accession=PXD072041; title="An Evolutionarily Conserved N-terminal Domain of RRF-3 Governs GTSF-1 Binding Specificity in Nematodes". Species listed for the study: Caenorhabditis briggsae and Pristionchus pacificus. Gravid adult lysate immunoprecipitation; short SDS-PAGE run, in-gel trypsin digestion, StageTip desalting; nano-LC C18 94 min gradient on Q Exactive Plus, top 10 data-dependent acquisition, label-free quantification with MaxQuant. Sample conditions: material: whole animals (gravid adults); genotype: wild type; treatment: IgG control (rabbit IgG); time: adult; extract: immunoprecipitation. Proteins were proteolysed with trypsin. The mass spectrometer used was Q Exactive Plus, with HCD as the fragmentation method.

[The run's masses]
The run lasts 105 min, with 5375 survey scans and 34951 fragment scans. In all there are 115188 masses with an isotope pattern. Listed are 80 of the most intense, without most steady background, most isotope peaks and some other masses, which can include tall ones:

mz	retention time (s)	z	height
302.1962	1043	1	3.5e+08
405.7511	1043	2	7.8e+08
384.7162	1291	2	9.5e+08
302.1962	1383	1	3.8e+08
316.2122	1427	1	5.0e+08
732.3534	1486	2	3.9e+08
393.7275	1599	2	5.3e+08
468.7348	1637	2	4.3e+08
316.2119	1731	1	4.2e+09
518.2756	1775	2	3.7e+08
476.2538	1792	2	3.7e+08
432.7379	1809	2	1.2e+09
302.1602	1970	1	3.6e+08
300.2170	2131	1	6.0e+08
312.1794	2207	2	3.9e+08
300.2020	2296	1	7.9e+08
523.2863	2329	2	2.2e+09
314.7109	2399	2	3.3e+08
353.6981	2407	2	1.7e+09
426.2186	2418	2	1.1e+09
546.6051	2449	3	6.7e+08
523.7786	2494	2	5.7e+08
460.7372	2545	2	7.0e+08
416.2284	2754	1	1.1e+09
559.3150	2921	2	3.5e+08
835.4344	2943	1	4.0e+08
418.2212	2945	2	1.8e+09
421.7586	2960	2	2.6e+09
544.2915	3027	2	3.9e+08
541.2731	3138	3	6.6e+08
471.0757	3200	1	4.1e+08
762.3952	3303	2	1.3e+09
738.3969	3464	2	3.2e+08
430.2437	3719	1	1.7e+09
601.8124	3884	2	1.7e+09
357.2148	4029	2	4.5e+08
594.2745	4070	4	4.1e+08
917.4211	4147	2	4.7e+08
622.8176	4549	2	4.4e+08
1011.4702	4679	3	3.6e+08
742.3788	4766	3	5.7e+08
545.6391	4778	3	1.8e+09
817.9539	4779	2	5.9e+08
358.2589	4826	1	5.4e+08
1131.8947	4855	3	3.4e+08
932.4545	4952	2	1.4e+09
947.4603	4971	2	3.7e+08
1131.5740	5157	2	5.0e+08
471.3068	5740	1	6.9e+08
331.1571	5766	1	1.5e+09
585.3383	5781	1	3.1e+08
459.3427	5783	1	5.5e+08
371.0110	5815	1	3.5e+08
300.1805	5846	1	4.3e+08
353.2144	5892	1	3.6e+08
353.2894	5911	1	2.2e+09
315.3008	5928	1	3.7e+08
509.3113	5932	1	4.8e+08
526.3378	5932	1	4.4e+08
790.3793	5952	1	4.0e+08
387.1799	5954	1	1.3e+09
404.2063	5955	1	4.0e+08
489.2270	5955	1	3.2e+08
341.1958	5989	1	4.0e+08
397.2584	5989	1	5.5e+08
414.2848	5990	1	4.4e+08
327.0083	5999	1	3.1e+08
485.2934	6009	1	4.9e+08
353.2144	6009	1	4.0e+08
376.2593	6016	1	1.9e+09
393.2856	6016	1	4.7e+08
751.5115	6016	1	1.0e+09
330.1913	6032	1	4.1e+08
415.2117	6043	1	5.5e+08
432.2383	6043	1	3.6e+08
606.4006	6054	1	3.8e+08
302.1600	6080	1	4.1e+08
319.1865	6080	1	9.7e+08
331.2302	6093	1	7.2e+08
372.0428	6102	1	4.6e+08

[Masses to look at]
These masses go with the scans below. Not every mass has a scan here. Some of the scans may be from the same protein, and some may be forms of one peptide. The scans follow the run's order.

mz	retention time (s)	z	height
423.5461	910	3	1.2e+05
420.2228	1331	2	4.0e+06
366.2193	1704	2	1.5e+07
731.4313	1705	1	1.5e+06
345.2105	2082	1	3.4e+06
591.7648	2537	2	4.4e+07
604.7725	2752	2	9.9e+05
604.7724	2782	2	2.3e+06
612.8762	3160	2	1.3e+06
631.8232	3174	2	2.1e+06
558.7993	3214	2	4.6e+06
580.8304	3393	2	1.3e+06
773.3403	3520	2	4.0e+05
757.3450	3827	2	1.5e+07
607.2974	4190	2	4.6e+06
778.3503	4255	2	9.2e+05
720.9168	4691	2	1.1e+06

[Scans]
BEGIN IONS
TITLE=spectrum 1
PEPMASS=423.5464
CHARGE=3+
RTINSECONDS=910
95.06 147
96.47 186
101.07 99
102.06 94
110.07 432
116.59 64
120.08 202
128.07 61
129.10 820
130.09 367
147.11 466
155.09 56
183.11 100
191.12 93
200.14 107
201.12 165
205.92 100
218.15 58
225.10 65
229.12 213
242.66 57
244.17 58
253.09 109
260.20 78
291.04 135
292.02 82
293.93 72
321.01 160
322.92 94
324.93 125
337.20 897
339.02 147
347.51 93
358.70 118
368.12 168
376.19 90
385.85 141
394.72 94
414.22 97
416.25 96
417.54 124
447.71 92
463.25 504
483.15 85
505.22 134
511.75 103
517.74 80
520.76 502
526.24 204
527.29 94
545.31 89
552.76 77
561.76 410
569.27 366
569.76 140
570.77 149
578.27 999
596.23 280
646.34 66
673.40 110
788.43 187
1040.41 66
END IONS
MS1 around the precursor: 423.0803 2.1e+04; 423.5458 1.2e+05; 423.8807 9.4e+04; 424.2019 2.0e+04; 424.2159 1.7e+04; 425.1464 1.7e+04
ID: LDDHDTRPTAK - almost certain, 99%
Source protein: Vps-26 (WBGene00094601, A0A2A6BX99, Pristionchus pacificus)
Ion assignments: imm(H) = 110.07, y1-H2O = 129.10, y1-NH3 = 130.09, y1 = 147.11, y2-H2O = 200.14, a2 = 201.12, y2 = 218.15, internal-DH-CO = 225.10, b2 = 229.12, internal-DH = 253.09, y6++ = 337.20, y9+++ = 347.51, internal-DDH = 368.12, y10+++ = 385.85, y7++ = 394.72, y4 = 416.25, precursor-H2O+++ = 417.54, y8++ = 463.25, internal-DDHD = 483.15, y9-H2O++ = 511.75, b9-NH3++ = 517.74, y9++ = 520.76, b9++ = 526.24, b10-H2O++ = 552.76, b10++ = 561.76, y10-H2O++ = 569.27, y10-NH3++ = 569.76, y10++ = 578.27, b5 = 596.23, y6 = 673.40, y7 = 788.43

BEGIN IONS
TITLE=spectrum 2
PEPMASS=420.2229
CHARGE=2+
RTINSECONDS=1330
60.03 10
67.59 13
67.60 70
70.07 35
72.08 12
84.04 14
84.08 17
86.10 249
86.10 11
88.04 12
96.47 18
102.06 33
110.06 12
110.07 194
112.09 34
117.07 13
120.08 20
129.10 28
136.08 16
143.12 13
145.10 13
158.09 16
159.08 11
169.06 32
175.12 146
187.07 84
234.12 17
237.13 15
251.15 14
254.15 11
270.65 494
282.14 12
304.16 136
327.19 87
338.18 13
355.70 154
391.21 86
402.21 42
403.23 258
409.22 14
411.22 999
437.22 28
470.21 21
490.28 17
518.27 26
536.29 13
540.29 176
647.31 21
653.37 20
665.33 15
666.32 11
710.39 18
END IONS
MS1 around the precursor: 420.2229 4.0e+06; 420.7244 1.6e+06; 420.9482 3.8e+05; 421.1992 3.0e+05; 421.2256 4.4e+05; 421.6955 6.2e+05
ID: EGLHVER - almost certain, 99%
Source protein: Probable enoyl-CoA hydratase, mitochondrial (WBGene00107196, A0A2A6C8S2, Pristionchus pacificus)
Ion assignments: imm(V) = 72.08, imm(E-H2O) = 84.04, imm(L/I) = 86.10, a1 = 102.06, imm(H) = 110.07, imm(R-NH3) = 112.09, y1-NH3 = 158.09, a2 = 159.08, b2-H2O = 169.06, y1 = 175.12, b2 = 187.07, internal-HV = 237.13, internal-LH = 251.15, y4++ = 270.65, b3-H2O = 282.14, y2 = 304.16, y5++ = 327.19, y6++ = 355.70, y3 = 403.23, a4 = 409.22, precursor-H2O++ = 411.22, b4 = 437.22, b5-H2O = 518.27, b5 = 536.29, y4 = 540.29, b6-H2O = 647.31, y5 = 653.37, b6 = 665.33, y6 = 710.39

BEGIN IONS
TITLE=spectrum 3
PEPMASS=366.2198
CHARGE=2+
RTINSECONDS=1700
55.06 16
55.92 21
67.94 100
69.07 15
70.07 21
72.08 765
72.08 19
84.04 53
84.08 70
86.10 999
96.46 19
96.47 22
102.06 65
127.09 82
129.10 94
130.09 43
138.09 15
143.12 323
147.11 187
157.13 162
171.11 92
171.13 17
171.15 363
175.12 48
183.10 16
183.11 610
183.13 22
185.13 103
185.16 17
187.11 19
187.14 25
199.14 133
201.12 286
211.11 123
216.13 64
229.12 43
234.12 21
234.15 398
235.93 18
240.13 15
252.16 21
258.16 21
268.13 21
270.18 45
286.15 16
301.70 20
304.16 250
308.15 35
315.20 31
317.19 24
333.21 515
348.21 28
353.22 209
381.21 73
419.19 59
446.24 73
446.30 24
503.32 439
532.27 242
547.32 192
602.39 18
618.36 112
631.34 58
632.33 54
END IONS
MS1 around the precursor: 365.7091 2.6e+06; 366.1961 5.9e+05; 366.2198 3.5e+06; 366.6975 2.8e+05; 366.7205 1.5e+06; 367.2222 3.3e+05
ID: EVGIVSK - highly likely, 95%
Source protein: Probable enoyl-CoA hydratase, mitochondrial (WBGene00107196, A0A2A6C8S2, Pristionchus pacificus)
Ion assignments: imm(V) = 72.08, imm(E-H2O) = 84.04, imm(K-NH3) = 84.08, imm(L/I) = 86.10, a1 = 102.06, y1-H2O = 129.10, y1-NH3 = 130.09, internal-GI-CO = 143.12, y1 = 147.11, internal-GI = 171.11, internal-VS = 187.11, a2 = 201.12, b2-H2O = 211.11, y2-H2O = 216.13, b2 = 229.12, y2 = 234.15, y5++ = 252.16, b3-H2O = 268.13, internal-VGI = 270.18, y6++ = 301.70, y3-H2O = 315.20, y3 = 333.21, b4-H2O = 381.21, y4 = 446.30, y5 = 503.32, y6 = 602.39

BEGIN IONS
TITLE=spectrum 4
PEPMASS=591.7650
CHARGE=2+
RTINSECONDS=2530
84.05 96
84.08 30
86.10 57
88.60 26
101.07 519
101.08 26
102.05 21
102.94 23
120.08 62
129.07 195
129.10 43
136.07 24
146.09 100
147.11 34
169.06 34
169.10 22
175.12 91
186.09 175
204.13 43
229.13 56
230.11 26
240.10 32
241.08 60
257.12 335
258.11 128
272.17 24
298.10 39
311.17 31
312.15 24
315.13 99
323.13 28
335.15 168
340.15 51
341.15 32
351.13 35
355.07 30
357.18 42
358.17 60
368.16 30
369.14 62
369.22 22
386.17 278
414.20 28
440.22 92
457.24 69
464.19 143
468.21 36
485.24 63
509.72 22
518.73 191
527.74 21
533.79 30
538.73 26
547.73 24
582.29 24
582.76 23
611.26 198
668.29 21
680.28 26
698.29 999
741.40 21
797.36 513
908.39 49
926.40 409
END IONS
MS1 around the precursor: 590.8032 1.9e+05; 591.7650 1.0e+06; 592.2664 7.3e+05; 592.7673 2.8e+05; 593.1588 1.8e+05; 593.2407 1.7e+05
ID: AGQEVSFEC[Carbamidomethyl]R - almost certain, 99%
Source protein: Basement membrane-specific heparan sulfate proteoglycan core protein (WBGene00099475, A0A8R1YA67, Pristionchus pacificus)
Ion assignments: imm(E-H2O) = 84.05, a2 = 101.07, imm(E) = 102.05, imm(F) = 120.08, b2 = 129.07, y1 = 175.12, internal-GQ = 186.09, a3 = 229.13, internal-QE-CO = 230.11, b3-NH3 = 240.10, b3 = 257.12, internal-QE = 258.11, internal-GQE = 315.13, y2 = 335.15, internal-QEV = 357.18, a4 = 358.17, b4-H2O = 368.16, b4-NH3 = 369.14, b4 = 386.17, internal-GQEV = 414.20, a5 = 457.24, y3 = 464.19, b5-NH3 = 468.21, b5 = 485.24, y8-H2O++ = 518.73, y8++ = 527.74, y9-NH3++ = 547.73, precursor-H2O++ = 582.76, y4 = 611.26, y5-H2O = 680.28, y5 = 698.29, y6 = 797.36, y7-H2O = 908.39, y7 = 926.40

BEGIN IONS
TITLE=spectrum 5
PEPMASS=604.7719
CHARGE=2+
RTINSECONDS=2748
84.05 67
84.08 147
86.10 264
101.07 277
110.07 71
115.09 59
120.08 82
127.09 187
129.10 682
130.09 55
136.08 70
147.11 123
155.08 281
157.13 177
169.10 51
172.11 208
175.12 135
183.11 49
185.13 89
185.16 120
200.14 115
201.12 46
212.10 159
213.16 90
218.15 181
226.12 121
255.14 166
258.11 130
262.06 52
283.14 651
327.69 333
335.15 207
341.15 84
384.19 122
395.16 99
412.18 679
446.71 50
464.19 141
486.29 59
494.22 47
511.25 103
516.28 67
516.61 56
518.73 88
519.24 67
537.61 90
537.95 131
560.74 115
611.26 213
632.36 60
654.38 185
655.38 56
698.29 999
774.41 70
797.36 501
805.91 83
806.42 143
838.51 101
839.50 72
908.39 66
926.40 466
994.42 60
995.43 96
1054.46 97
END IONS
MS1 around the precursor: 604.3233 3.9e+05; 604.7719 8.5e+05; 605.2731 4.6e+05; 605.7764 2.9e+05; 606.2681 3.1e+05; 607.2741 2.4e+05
Relative to scan 4, this peptide measures about 26.01 Da heavier. The peaks in common include scan 4's y1, y2, y3, y4, y5, y6 and y7. Shifted by that mass: that scan's b2 to 155.08, b3 to 283.14, b4 to 412.18, b5 to 511.25.
ID: [Delta:H(2)C(2)]-AGQEVSFEC[Carbamidomethyl]R - highly likely, 85%
Source protein: Basement membrane-specific heparan sulfate proteoglycan core protein (WBGene00099475, A0A8R1YA67, Pristionchus pacificus)
Ion assignments: imm(E-H2O) = 84.05, imm(Q) = 101.07, imm(F) = 120.08, a2 = 127.09, b2 = 155.08, y1 = 175.12, a3 = 255.14, internal-QE = 258.11, b3 = 283.14, y2 = 335.15, a4 = 384.19, b4-NH3 = 395.16, b4 = 412.18, y3 = 464.19, b5-NH3 = 494.22, b5 = 511.25, y8-H2O++ = 518.73, y4 = 611.26, y5 = 698.29, y6 = 797.36, y7-H2O = 908.39, y7 = 926.40, y8 = 1054.46

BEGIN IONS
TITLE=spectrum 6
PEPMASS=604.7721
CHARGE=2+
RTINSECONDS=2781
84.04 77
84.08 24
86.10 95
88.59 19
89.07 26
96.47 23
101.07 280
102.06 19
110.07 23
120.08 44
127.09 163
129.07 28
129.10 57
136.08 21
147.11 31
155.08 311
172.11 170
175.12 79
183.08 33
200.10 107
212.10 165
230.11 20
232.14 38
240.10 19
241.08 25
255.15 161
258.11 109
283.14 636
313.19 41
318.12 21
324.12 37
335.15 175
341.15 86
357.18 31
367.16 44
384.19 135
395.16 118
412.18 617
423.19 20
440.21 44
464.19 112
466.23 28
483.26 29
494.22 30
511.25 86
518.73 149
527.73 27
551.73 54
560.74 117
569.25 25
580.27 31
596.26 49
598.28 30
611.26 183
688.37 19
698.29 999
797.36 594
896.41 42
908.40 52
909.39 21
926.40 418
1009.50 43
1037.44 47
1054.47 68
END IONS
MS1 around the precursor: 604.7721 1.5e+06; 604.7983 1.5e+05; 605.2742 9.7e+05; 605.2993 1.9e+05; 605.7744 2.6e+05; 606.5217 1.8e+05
The same precursor as scan 5. The peaks in common include that scan's y1, y2, y3, y4, y5, y6, y7 and y8.
ID: [Delta:H(2)C(2)]-AGQEVSFEC[Carbamidomethyl]R - highly likely, 85%
Source protein: Basement membrane-specific heparan sulfate proteoglycan core protein (WBGene00099475, A0A8R1YA67, Pristionchus pacificus)
Ion assignments: imm(E-H2O) = 84.04, imm(Q) = 101.07, imm(E) = 102.06, imm(F) = 120.08, a2 = 127.09, b2 = 155.08, y1 = 175.12, internal-QE-CO = 230.11, internal-QE-H2O = 240.10, a3 = 255.15, internal-QE = 258.11, b3 = 283.14, y2-NH3 = 318.12, y2 = 335.15, internal-QEV = 357.18, a4 = 384.19, b4-NH3 = 395.16, b4 = 412.18, y3 = 464.19, a5 = 483.26, b5-NH3 = 494.22, b5 = 511.25, y8-H2O++ = 518.73, y8++ = 527.73, b6-H2O = 580.27, precursor-NH3++ = 596.26, b6 = 598.28, y4 = 611.26, y5 = 698.29, y6 = 797.36, y7-H2O = 908.40, y7 = 926.40, y8-NH3 = 1037.44, y8 = 1054.47

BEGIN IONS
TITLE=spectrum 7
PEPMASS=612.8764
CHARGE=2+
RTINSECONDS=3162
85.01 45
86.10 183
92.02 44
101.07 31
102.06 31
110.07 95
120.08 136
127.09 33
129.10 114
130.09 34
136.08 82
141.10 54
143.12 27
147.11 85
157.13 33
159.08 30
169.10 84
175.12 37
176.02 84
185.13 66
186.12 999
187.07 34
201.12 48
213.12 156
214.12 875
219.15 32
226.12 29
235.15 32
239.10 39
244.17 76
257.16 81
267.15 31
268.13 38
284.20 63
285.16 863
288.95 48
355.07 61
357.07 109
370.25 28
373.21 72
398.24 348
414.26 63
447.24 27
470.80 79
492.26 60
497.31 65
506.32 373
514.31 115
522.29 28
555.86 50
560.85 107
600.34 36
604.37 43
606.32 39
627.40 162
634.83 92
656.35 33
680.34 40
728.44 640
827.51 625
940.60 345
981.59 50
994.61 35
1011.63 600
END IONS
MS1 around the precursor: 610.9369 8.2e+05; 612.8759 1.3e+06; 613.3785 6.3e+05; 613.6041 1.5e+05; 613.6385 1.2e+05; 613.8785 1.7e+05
ID: NVALVTLNRPK - almost certain, 99%
Source protein: Probable enoyl-CoA hydratase, mitochondrial (WBGene00107196, A0A2A6C8S2, Pristionchus pacificus)
Ion assignments: imm(L/I) = 86.10, y1-H2O = 129.10, y1-NH3 = 130.09, y1 = 147.11, internal-AL-CO = 157.13, internal-AL = 185.13, a2 = 186.12, internal-VT = 201.12, b2 = 214.12, y2 = 244.17, a3 = 257.16, b3-H2O = 267.15, b3-NH3 = 268.13, internal-VAL = 284.20, b3 = 285.16, a4 = 370.25, b4 = 398.24, y7++ = 414.26, y8++ = 470.80, b5 = 497.31, y9++ = 506.32, y4 = 514.31, y10++ = 555.86, precursor-NH3++ = 604.37, y5 = 627.40, y6 = 728.44, y7 = 827.51, y8 = 940.60, b9 = 981.59, y9-NH3 = 994.61, y9 = 1011.63

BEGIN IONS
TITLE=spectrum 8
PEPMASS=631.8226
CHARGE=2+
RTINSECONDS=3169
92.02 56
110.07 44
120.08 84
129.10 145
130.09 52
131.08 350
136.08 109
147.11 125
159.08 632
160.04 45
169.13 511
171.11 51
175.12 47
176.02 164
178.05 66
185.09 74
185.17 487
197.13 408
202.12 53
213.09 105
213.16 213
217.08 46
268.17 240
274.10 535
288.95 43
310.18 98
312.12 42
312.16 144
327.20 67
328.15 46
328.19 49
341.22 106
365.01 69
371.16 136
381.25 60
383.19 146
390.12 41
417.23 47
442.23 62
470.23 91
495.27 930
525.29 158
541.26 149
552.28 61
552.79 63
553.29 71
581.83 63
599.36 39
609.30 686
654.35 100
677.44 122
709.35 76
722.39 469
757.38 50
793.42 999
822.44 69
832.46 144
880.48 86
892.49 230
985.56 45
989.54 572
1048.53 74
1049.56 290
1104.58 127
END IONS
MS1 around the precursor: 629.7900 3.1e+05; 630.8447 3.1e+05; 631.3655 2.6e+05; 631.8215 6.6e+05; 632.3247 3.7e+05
ID: SADPVALGNQYK - almost certain, 99%
Source protein: Uncharacterized protein (WBGene00102770, A0A454XJ89, Pristionchus pacificus)
Ion assignments: y1-H2O = 129.10, y1-NH3 = 130.09, a2 = 131.08, imm(Y) = 136.08, y1 = 147.11, b2 = 159.08, internal-PV-CO = 169.13, internal-VA = 171.11, internal-DP-CO = 185.09, internal-PV = 197.13, internal-DP = 213.09, internal-PVA = 268.17, b3 = 274.10, y2 = 310.18, internal-DPV = 312.16, internal-VALG = 341.22, b4 = 371.16, internal-PVAL = 381.25, internal-ADPV = 383.19, a5 = 442.23, b5 = 470.23, y9++ = 495.27, b6 = 541.26, y4 = 552.28, y10++ = 552.79, y10++ M+1 = 553.29, y5 = 609.30, b7 = 654.35, y6 = 722.39, y7 = 793.42, y8 = 892.49, y9 = 989.54, y10 = 1104.58

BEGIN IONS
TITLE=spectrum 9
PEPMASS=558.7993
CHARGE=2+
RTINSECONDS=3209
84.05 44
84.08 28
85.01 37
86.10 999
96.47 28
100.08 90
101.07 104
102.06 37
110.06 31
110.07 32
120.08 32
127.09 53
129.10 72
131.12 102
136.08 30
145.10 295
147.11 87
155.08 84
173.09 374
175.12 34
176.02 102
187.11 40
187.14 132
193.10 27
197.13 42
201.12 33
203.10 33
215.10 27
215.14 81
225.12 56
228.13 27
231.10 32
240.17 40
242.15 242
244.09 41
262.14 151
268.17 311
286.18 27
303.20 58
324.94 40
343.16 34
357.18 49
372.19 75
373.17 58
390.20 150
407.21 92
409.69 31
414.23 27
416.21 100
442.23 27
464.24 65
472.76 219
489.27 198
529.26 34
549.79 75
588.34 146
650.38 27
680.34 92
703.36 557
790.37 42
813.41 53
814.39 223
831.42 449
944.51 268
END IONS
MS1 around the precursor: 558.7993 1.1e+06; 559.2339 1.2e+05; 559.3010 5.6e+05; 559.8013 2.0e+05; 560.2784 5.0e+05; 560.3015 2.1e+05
ID: ATLQDVVQDK - almost certain, 99%
Source protein: Uncharacterized protein (WBGene00102770, A0A454XJ89, Pristionchus pacificus)
Ion assignments: imm(Q-NH3) = 84.05, imm(K-NH3) = 84.08, imm(L/I) = 86.10, imm(Q) = 101.07, y1-H2O = 129.10, a2 = 145.10, y1 = 147.11, b2-H2O = 155.08, b2 = 173.09, internal-DV-CO = 187.11, internal-TL-CO = 187.14, internal-TL-H2O = 197.13, internal-DV = 215.10, internal-TL = 215.14, internal-VQ = 228.13, internal-LQ = 242.15, internal-QD = 244.09, y2 = 262.14, b3-H2O = 268.17, b3 = 286.18, internal-QDV = 343.16, internal-LQD = 357.18, y3-H2O = 372.19, y3-NH3 = 373.17, y3 = 390.20, y7-H2O++ = 407.21, b4 = 414.23, y7++ = 416.21, internal-QDVV = 442.23, y8-NH3++ = 464.24, y8++ = 472.76, y4 = 489.27, b5 = 529.26, precursor-H2O++ = 549.79, y5 = 588.34, y6 = 703.36, y7-H2O = 813.41, y7-NH3 = 814.39, y7 = 831.42, y8 = 944.51

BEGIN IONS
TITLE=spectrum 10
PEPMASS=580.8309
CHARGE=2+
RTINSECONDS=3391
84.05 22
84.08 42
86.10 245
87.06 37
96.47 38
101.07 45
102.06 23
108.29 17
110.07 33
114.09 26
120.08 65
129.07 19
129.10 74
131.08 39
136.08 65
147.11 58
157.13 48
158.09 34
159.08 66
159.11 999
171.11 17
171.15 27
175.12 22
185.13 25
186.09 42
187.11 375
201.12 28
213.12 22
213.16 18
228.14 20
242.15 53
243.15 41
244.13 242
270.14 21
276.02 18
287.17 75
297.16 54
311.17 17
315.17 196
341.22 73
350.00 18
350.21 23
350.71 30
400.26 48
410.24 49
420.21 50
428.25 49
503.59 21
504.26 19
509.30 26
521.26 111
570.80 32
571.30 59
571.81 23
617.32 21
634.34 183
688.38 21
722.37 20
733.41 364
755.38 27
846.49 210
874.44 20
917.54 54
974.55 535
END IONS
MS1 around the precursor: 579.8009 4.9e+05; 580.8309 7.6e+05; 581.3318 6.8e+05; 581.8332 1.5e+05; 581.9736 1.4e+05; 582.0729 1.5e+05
ID: SVGAIVITGSEK - almost certain, 99%
Source protein: Probable enoyl-CoA hydratase, mitochondrial (WBGene00107196, A0A2A6C8S2, Pristionchus pacificus)
Ion assignments: imm(E-H2O) = 84.05, imm(K-NH3) = 84.08, imm(L/I) = 86.10, internal-GA-CO = 101.07, imm(E) = 102.06, internal-GA = 129.07, y1-H2O = 129.10, internal-TG-CO = 131.08, y1 = 147.11, internal-AI-CO = 157.13, internal-TG = 159.08, a2 = 159.11, internal-AI = 185.13, b2 = 187.11, internal-IV = 213.16, internal-VGA = 228.14, internal-GAI = 242.15, b3 = 244.13, a4 = 287.17, b4-H2O = 297.16, b4 = 315.17, internal-VGAI = 341.22, a5 = 400.26, b5-H2O = 410.24, y4 = 420.21, b5 = 428.25, b6-H2O = 509.30, y5 = 521.26, y6 = 634.34, y7 = 733.41, y8 = 846.49, y9 = 917.54, y10 = 974.55

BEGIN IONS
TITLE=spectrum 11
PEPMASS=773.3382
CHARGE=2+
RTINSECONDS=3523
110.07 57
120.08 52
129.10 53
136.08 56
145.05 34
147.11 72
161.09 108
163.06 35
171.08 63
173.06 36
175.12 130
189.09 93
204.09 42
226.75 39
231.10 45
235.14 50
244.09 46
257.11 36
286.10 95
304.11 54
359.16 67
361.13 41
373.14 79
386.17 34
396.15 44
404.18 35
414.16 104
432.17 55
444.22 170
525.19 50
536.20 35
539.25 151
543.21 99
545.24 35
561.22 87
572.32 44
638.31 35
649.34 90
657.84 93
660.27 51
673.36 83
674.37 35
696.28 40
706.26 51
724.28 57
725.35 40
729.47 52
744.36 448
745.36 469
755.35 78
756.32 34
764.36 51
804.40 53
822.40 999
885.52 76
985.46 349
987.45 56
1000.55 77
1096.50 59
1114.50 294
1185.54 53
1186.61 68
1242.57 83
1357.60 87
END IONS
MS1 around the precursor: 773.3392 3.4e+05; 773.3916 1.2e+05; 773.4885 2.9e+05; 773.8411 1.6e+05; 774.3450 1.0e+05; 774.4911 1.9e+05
ID: TSDGAEYPSVSW[Dioxidation]SK - highly likely, 85%
Source protein: Basement membrane-specific heparan sulfate proteoglycan core protein (WBGene00099475, A0A8R1YA67, Pristionchus pacificus)
Ion assignments: y1-H2O = 129.10, imm(Y) = 136.08, y1 = 147.11, a2 = 161.09, b2-H2O = 171.08, internal-DG = 173.06, b2 = 189.09, internal-DGA = 244.09, b3-H2O = 286.10, b3 = 304.11, b4 = 361.13, internal-DGAE = 373.14, a5 = 404.18, b5-H2O = 414.16, b5 = 432.17, y4 = 539.25, b6-H2O = 543.21, b6 = 561.22, y5 = 638.31, a7 = 696.28, b7-H2O = 706.26, b7 = 724.28, y6 = 725.35, y7-H2O = 804.40, y7 = 822.40, y8 = 985.46, y9-H2O = 1096.50, y9 = 1114.50, y10 = 1185.54, y11 = 1242.57, y12 = 1357.60

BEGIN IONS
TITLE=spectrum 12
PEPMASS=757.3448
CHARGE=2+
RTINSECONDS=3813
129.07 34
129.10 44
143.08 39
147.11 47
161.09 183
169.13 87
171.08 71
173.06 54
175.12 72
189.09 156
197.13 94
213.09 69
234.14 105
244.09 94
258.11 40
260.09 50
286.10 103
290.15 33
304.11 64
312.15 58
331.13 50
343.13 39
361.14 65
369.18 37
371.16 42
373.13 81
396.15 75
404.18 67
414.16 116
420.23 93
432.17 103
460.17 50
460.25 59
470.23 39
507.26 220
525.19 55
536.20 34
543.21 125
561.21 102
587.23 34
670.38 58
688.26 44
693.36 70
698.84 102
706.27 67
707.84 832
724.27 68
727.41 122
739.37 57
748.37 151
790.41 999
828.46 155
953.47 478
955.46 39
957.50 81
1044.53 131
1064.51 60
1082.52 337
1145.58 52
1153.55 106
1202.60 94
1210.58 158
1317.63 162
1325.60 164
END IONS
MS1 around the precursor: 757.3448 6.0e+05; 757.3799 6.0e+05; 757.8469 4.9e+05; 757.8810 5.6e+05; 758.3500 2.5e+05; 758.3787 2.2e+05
Relative to scan 11, this peptide measures about 31.99 Da lighter. The peaks in common include that scan's b2, b3, b4, b5, b6, b7 and y1. Moved by the same mass: scan 11's y4 to 507.26, y6 to 693.36, y7 to 790.41, y8 to 953.47, y9 to 1082.52.
ID: TSDGAEYPSVSWSK - almost certain, 99%
Source protein: Basement membrane-specific heparan sulfate proteoglycan core protein (WBGene00099475, A0A8R1YA67, Pristionchus pacificus)
Ion assignments: internal-GA = 129.07, y1-H2O = 129.10, y1 = 147.11, a2 = 161.09, b2-H2O = 171.08, internal-DG = 173.06, b2 = 189.09, y2 = 234.14, internal-DGA = 244.09, internal-GAE = 258.11, internal-SDG = 260.09, b3-H2O = 286.10, b3 = 304.11, internal-SDGA = 331.13, b4-H2O = 343.13, b4 = 361.14, internal-DGAE = 373.13, a5 = 404.18, b5-H2O = 414.16, y3 = 420.23, b5 = 432.17, y4 = 507.26, b6-H2O = 543.21, b6 = 561.21, y6 = 693.36, b7-H2O = 706.27, b7 = 724.27, y7 = 790.41, y8 = 953.47, y9-H2O = 1064.51, y9 = 1082.52, y10 = 1153.55, y11 = 1210.58, y12 = 1325.60
Likely co-fragmented peptide: VPDGTSETGPLGLDR/2 at m/z 757.38, with y1 = 175.12, b2 = 197.13, y2 = 290.15, b3 = 312.15, b4 = 369.18, y4 = 460.25, b5 = 470.23, y7 = 727.41, y8 = 828.46, y9 = 957.50, y10 = 1044.53, y11 = 1145.58, y12 = 1202.60, y13 = 1317.63

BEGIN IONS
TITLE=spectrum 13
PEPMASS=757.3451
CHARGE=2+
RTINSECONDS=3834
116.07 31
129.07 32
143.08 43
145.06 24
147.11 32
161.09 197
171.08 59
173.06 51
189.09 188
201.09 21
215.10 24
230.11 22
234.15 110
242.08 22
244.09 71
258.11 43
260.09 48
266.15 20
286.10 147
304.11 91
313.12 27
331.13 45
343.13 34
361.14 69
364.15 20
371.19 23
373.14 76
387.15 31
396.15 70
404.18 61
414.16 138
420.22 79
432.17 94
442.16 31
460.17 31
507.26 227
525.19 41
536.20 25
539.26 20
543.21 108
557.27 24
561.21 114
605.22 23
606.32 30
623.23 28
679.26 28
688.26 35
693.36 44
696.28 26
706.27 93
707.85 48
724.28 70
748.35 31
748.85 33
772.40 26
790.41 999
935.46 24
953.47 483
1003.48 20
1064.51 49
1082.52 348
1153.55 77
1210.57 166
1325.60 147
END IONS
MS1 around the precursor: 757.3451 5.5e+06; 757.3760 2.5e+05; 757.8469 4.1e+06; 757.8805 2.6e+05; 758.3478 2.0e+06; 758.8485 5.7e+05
Same precursor as scan 12 and at about the same time. Shared peaks include scan 12's y4, y6, y7, y8, y9, y10, y11 and y12.
ID: TSDGAEYPSVSWSK - almost certain, 99%
Source protein: Basement membrane-specific heparan sulfate proteoglycan core protein (WBGene00099475, A0A8R1YA67, Pristionchus pacificus)
Ion assignments: internal-GA = 129.07, internal-DG-CO = 145.06, y1 = 147.11, a2 = 161.09, b2-H2O = 171.08, internal-DG = 173.06, b2 = 189.09, internal-AE = 201.09, y2 = 234.15, internal-SDG-H2O = 242.08, internal-DGA = 244.09, internal-GAE = 258.11, internal-SDG = 260.09, b3-H2O = 286.10, b3 = 304.11, internal-SDGA = 331.13, b4-H2O = 343.13, b4 = 361.14, internal-AEY = 364.15, internal-PSVS = 371.19, internal-DGAE = 373.14, a5 = 404.18, b5-H2O = 414.16, y3 = 420.22, b5 = 432.17, y4 = 507.26, b6-H2O = 543.21, internal-PSVSW = 557.27, b6 = 561.21, y5 = 606.32, y6 = 693.36, a7 = 696.28, b7-H2O = 706.27, b7 = 724.28, y7-H2O = 772.40, y7 = 790.41, y8-H2O = 935.46, y8 = 953.47, y9-H2O = 1064.51, y9 = 1082.52, y10 = 1153.55, y11 = 1210.57, y12 = 1325.60

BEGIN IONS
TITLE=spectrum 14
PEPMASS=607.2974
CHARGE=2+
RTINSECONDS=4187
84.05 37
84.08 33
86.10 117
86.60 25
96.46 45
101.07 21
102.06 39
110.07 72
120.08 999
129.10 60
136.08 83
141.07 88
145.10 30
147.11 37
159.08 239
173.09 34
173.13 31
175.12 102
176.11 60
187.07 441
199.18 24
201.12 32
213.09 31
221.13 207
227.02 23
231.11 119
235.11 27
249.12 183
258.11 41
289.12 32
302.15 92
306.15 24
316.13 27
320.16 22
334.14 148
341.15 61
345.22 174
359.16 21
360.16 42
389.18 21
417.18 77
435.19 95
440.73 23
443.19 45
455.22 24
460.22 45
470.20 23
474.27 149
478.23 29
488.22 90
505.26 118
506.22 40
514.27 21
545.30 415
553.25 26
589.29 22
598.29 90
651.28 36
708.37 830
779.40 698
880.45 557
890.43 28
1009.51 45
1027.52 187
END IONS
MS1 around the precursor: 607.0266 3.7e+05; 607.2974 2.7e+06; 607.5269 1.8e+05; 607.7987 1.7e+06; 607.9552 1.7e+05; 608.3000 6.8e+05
ID: GEFTAYAEGLR - almost certain, 99%
Source protein: Uncharacterized protein (WBGene00102770, A0A454XJ89, Pristionchus pacificus)
Ion assignments: imm(E-H2O) = 84.05, imm(L/I) = 86.10, imm(E) = 102.06, imm(F) = 120.08, imm(Y) = 136.08, internal-TA-CO = 145.10, a2 = 159.08, internal-TA = 173.09, y1 = 175.12, b2 = 187.07, internal-FT-CO = 221.13, internal-FT-H2O = 231.11, internal-AY = 235.11, internal-FT = 249.12, internal-AEG = 258.11, internal-FTA-H2O = 302.15, a3 = 306.15, b3-H2O = 316.13, internal-FTA = 320.16, b3 = 334.14, y3 = 345.22, b4-H2O = 417.18, b4 = 435.19, y8++ = 440.73, y4 = 474.27, a5 = 478.23, b5-H2O = 488.22, y9-H2O++ = 505.26, b5 = 506.22, y9++ = 514.27, y5 = 545.30, precursor-H2O++ = 598.29, b6-H2O = 651.28, y6 = 708.37, y7 = 779.40, y8 = 880.45, y9-H2O = 1009.51, y9 = 1027.52

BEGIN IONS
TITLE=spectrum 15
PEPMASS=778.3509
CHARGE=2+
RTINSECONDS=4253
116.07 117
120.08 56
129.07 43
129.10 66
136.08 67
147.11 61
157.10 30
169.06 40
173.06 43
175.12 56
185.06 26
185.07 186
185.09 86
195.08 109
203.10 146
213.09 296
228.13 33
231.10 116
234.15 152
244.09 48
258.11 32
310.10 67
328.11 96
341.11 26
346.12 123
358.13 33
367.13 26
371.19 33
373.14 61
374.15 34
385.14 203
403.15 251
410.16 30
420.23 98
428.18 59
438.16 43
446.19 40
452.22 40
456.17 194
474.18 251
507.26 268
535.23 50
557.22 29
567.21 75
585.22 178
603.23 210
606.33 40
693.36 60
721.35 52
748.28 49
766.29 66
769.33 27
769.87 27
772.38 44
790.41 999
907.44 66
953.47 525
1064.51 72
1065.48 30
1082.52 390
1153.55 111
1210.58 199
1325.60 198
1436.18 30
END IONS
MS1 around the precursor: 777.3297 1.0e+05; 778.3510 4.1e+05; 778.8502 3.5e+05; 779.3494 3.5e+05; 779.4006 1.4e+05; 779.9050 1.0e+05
Against scan 13, this peptide measures about 42.01 Da heavier. Shared peaks include that scan's y5, y6, y7, y8, y9, y10, y11 and y12. Shifted by that mass: that scan's b2 to 231.10, b3 to 346.12, b4 to 403.15, b5 to 474.18, b6 to 603.23.
ID: [Acetyl]-TSDGAEYPSVSWSK - more likely than not, 75%
Source protein: Basement membrane-specific heparan sulfate proteoglycan core protein (WBGene00099475, A0A8R1YA67, Pristionchus pacificus), if the peptide is right
Ion assignments: a1 = 116.07, internal-GA = 129.07, y1-H2O = 129.10, imm(Y) = 136.08, y1 = 147.11, internal-PS-CO = 157.10, internal-DG = 173.06, internal-PS = 185.09, a2 = 203.10, b2-H2O = 213.09, b2 = 231.10, y2 = 234.15, internal-DGA = 244.09, internal-GAE = 258.11, b3-H2O = 328.11, b3 = 346.12, internal-PSVS = 371.19, internal-DGAE = 373.14, b4-H2O = 385.14, b4 = 403.15, y3 = 420.23, a5 = 446.19, b5-H2O = 456.17, b5 = 474.18, y4 = 507.26, b6-H2O = 585.22, b6 = 603.23, y5 = 606.33, y6 = 693.36, b7-H2O = 748.28, b7 = 766.29, y7 = 790.41, y8 = 953.47, y9-H2O = 1064.51, y9-NH3 = 1065.48, y9 = 1082.52, y10 = 1153.55, y11 = 1210.58, y12 = 1325.60

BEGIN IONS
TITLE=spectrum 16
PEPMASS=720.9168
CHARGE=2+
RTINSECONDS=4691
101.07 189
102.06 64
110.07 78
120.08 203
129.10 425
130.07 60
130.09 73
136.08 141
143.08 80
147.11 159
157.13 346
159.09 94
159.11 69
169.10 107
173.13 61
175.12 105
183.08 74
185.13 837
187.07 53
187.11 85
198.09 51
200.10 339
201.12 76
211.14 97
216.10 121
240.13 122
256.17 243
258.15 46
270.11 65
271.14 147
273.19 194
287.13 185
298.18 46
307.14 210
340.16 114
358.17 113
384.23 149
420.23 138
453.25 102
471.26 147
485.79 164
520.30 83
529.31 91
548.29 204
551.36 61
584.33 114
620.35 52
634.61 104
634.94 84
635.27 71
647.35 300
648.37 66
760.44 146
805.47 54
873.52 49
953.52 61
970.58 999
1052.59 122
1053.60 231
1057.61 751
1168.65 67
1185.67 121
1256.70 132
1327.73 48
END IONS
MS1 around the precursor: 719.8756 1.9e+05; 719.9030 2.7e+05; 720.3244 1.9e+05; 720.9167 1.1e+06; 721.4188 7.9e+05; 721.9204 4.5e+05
ID: IAAQSPLIVQIC[Carbamidomethyl]K - almost certain, 99%
Source protein: Probable enoyl-CoA hydratase, mitochondrial (WBGene00107196, A0A2A6C8S2, Pristionchus pacificus)
Ion assignments: imm(Q) = 101.07, y1-H2O = 129.10, y1-NH3 = 130.09, internal-AA = 143.08, y1 = 147.11, a2 = 157.13, b2 = 185.13, internal-QS-H2O = 198.09, internal-AQ = 200.10, internal-PL = 211.14, internal-QS = 216.10, b3 = 256.17, internal-AAQ = 271.14, internal-AQS = 287.13, internal-SPL = 298.18, y2 = 307.14, internal-AAQS = 358.17, b4 = 384.23, y3 = 420.23, b5-H2O = 453.25, b5 = 471.26, y8++ = 485.79, y9-H2O++ = 520.30, y9++ = 529.31, y4 = 548.29, internal-PLIVQ = 551.36, y10-H2O++ = 584.33, y11-NH3++ = 620.35, y5 = 647.35, y6 = 760.44, y7 = 873.52, y8 = 970.58, y9 = 1057.61, y10-NH3 = 1168.65, y10 = 1185.67, y11 = 1256.70

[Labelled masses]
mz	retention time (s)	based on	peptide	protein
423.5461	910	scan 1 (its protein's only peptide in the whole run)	LDDHDTRPTAK	Vps-26 (A0A2A6BX99) (rests on one peptide)
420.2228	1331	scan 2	EGLHVER	Probable enoyl-CoA hydratase, mitochondrial (A0A2A6C8S2)
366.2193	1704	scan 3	EVGIVSK	Probable enoyl-CoA hydratase, mitochondrial (A0A2A6C8S2)
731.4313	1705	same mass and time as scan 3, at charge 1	EVGIVSK	Probable enoyl-CoA hydratase, mitochondrial (A0A2A6C8S2)
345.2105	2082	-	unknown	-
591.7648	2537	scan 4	AGQEVSFEC[Carbamidomethyl]R	Basement membrane-specific heparan sulfate proteoglycan core protein (A0A8R1YA67)
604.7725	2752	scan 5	[Delta:H(2)C(2)]-AGQEVSFEC[Carbamidomethyl]R	Basement membrane-specific heparan sulfate proteoglycan core protein (A0A8R1YA67)
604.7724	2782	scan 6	[Delta:H(2)C(2)]-AGQEVSFEC[Carbamidomethyl]R	Basement membrane-specific heparan sulfate proteoglycan core protein (A0A8R1YA67)
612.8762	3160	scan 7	NVALVTLNRPK	Probable enoyl-CoA hydratase, mitochondrial (A0A2A6C8S2)
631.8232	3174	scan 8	SADPVALGNQYK	Uncharacterized protein (A0A454XJ89)
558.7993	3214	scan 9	ATLQDVVQDK	Uncharacterized protein (A0A454XJ89)
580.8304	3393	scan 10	SVGAIVITGSEK	Probable enoyl-CoA hydratase, mitochondrial (A0A2A6C8S2)
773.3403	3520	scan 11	TSDGAEYPSVSW[Dioxidation]SK	Basement membrane-specific heparan sulfate proteoglycan core protein (A0A8R1YA67)
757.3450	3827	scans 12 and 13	TSDGAEYPSVSWSK	Basement membrane-specific heparan sulfate proteoglycan core protein (A0A8R1YA67)
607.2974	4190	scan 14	GEFTAYAEGLR	Uncharacterized protein (A0A454XJ89)
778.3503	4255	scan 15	[Acetyl]-TSDGAEYPSVSWSK (uncertain)	Basement membrane-specific heparan sulfate proteoglycan core protein (A0A8R1YA67), if the peptide is right
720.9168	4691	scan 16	IAAQSPLIVQIC[Carbamidomethyl]K	Probable enoyl-CoA hydratase, mitochondrial (A0A2A6C8S2)

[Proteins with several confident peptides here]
- Scans 2, 3, 7, 10 and 16: 5 peptides of Probable enoyl-CoA hydratase, mitochondrial (WBGene00107196, A0A2A6C8S2, Pristionchus pacificus). These scans cover residues 104-114, 153-164, 277-283, 301-313 and 326-332 of its 807 residues.
- Scans 4, 5, 6, 11, 12 and 13: 2 peptides of Basement membrane-specific heparan sulfate proteoglycan core protein (WBGene00099475, A0A8R1YA67, Pristionchus pacificus). These scans cover residues 813-822 and 825-838 of its 4748 residues. Scan 15 may belong here too.
- Scans 8, 9 and 14: 3 peptides of Uncharacterized protein (WBGene00102770, A0A454XJ89, Pristionchus pacificus). These scans cover residues 41-63 and 89-98 of its 325 residues.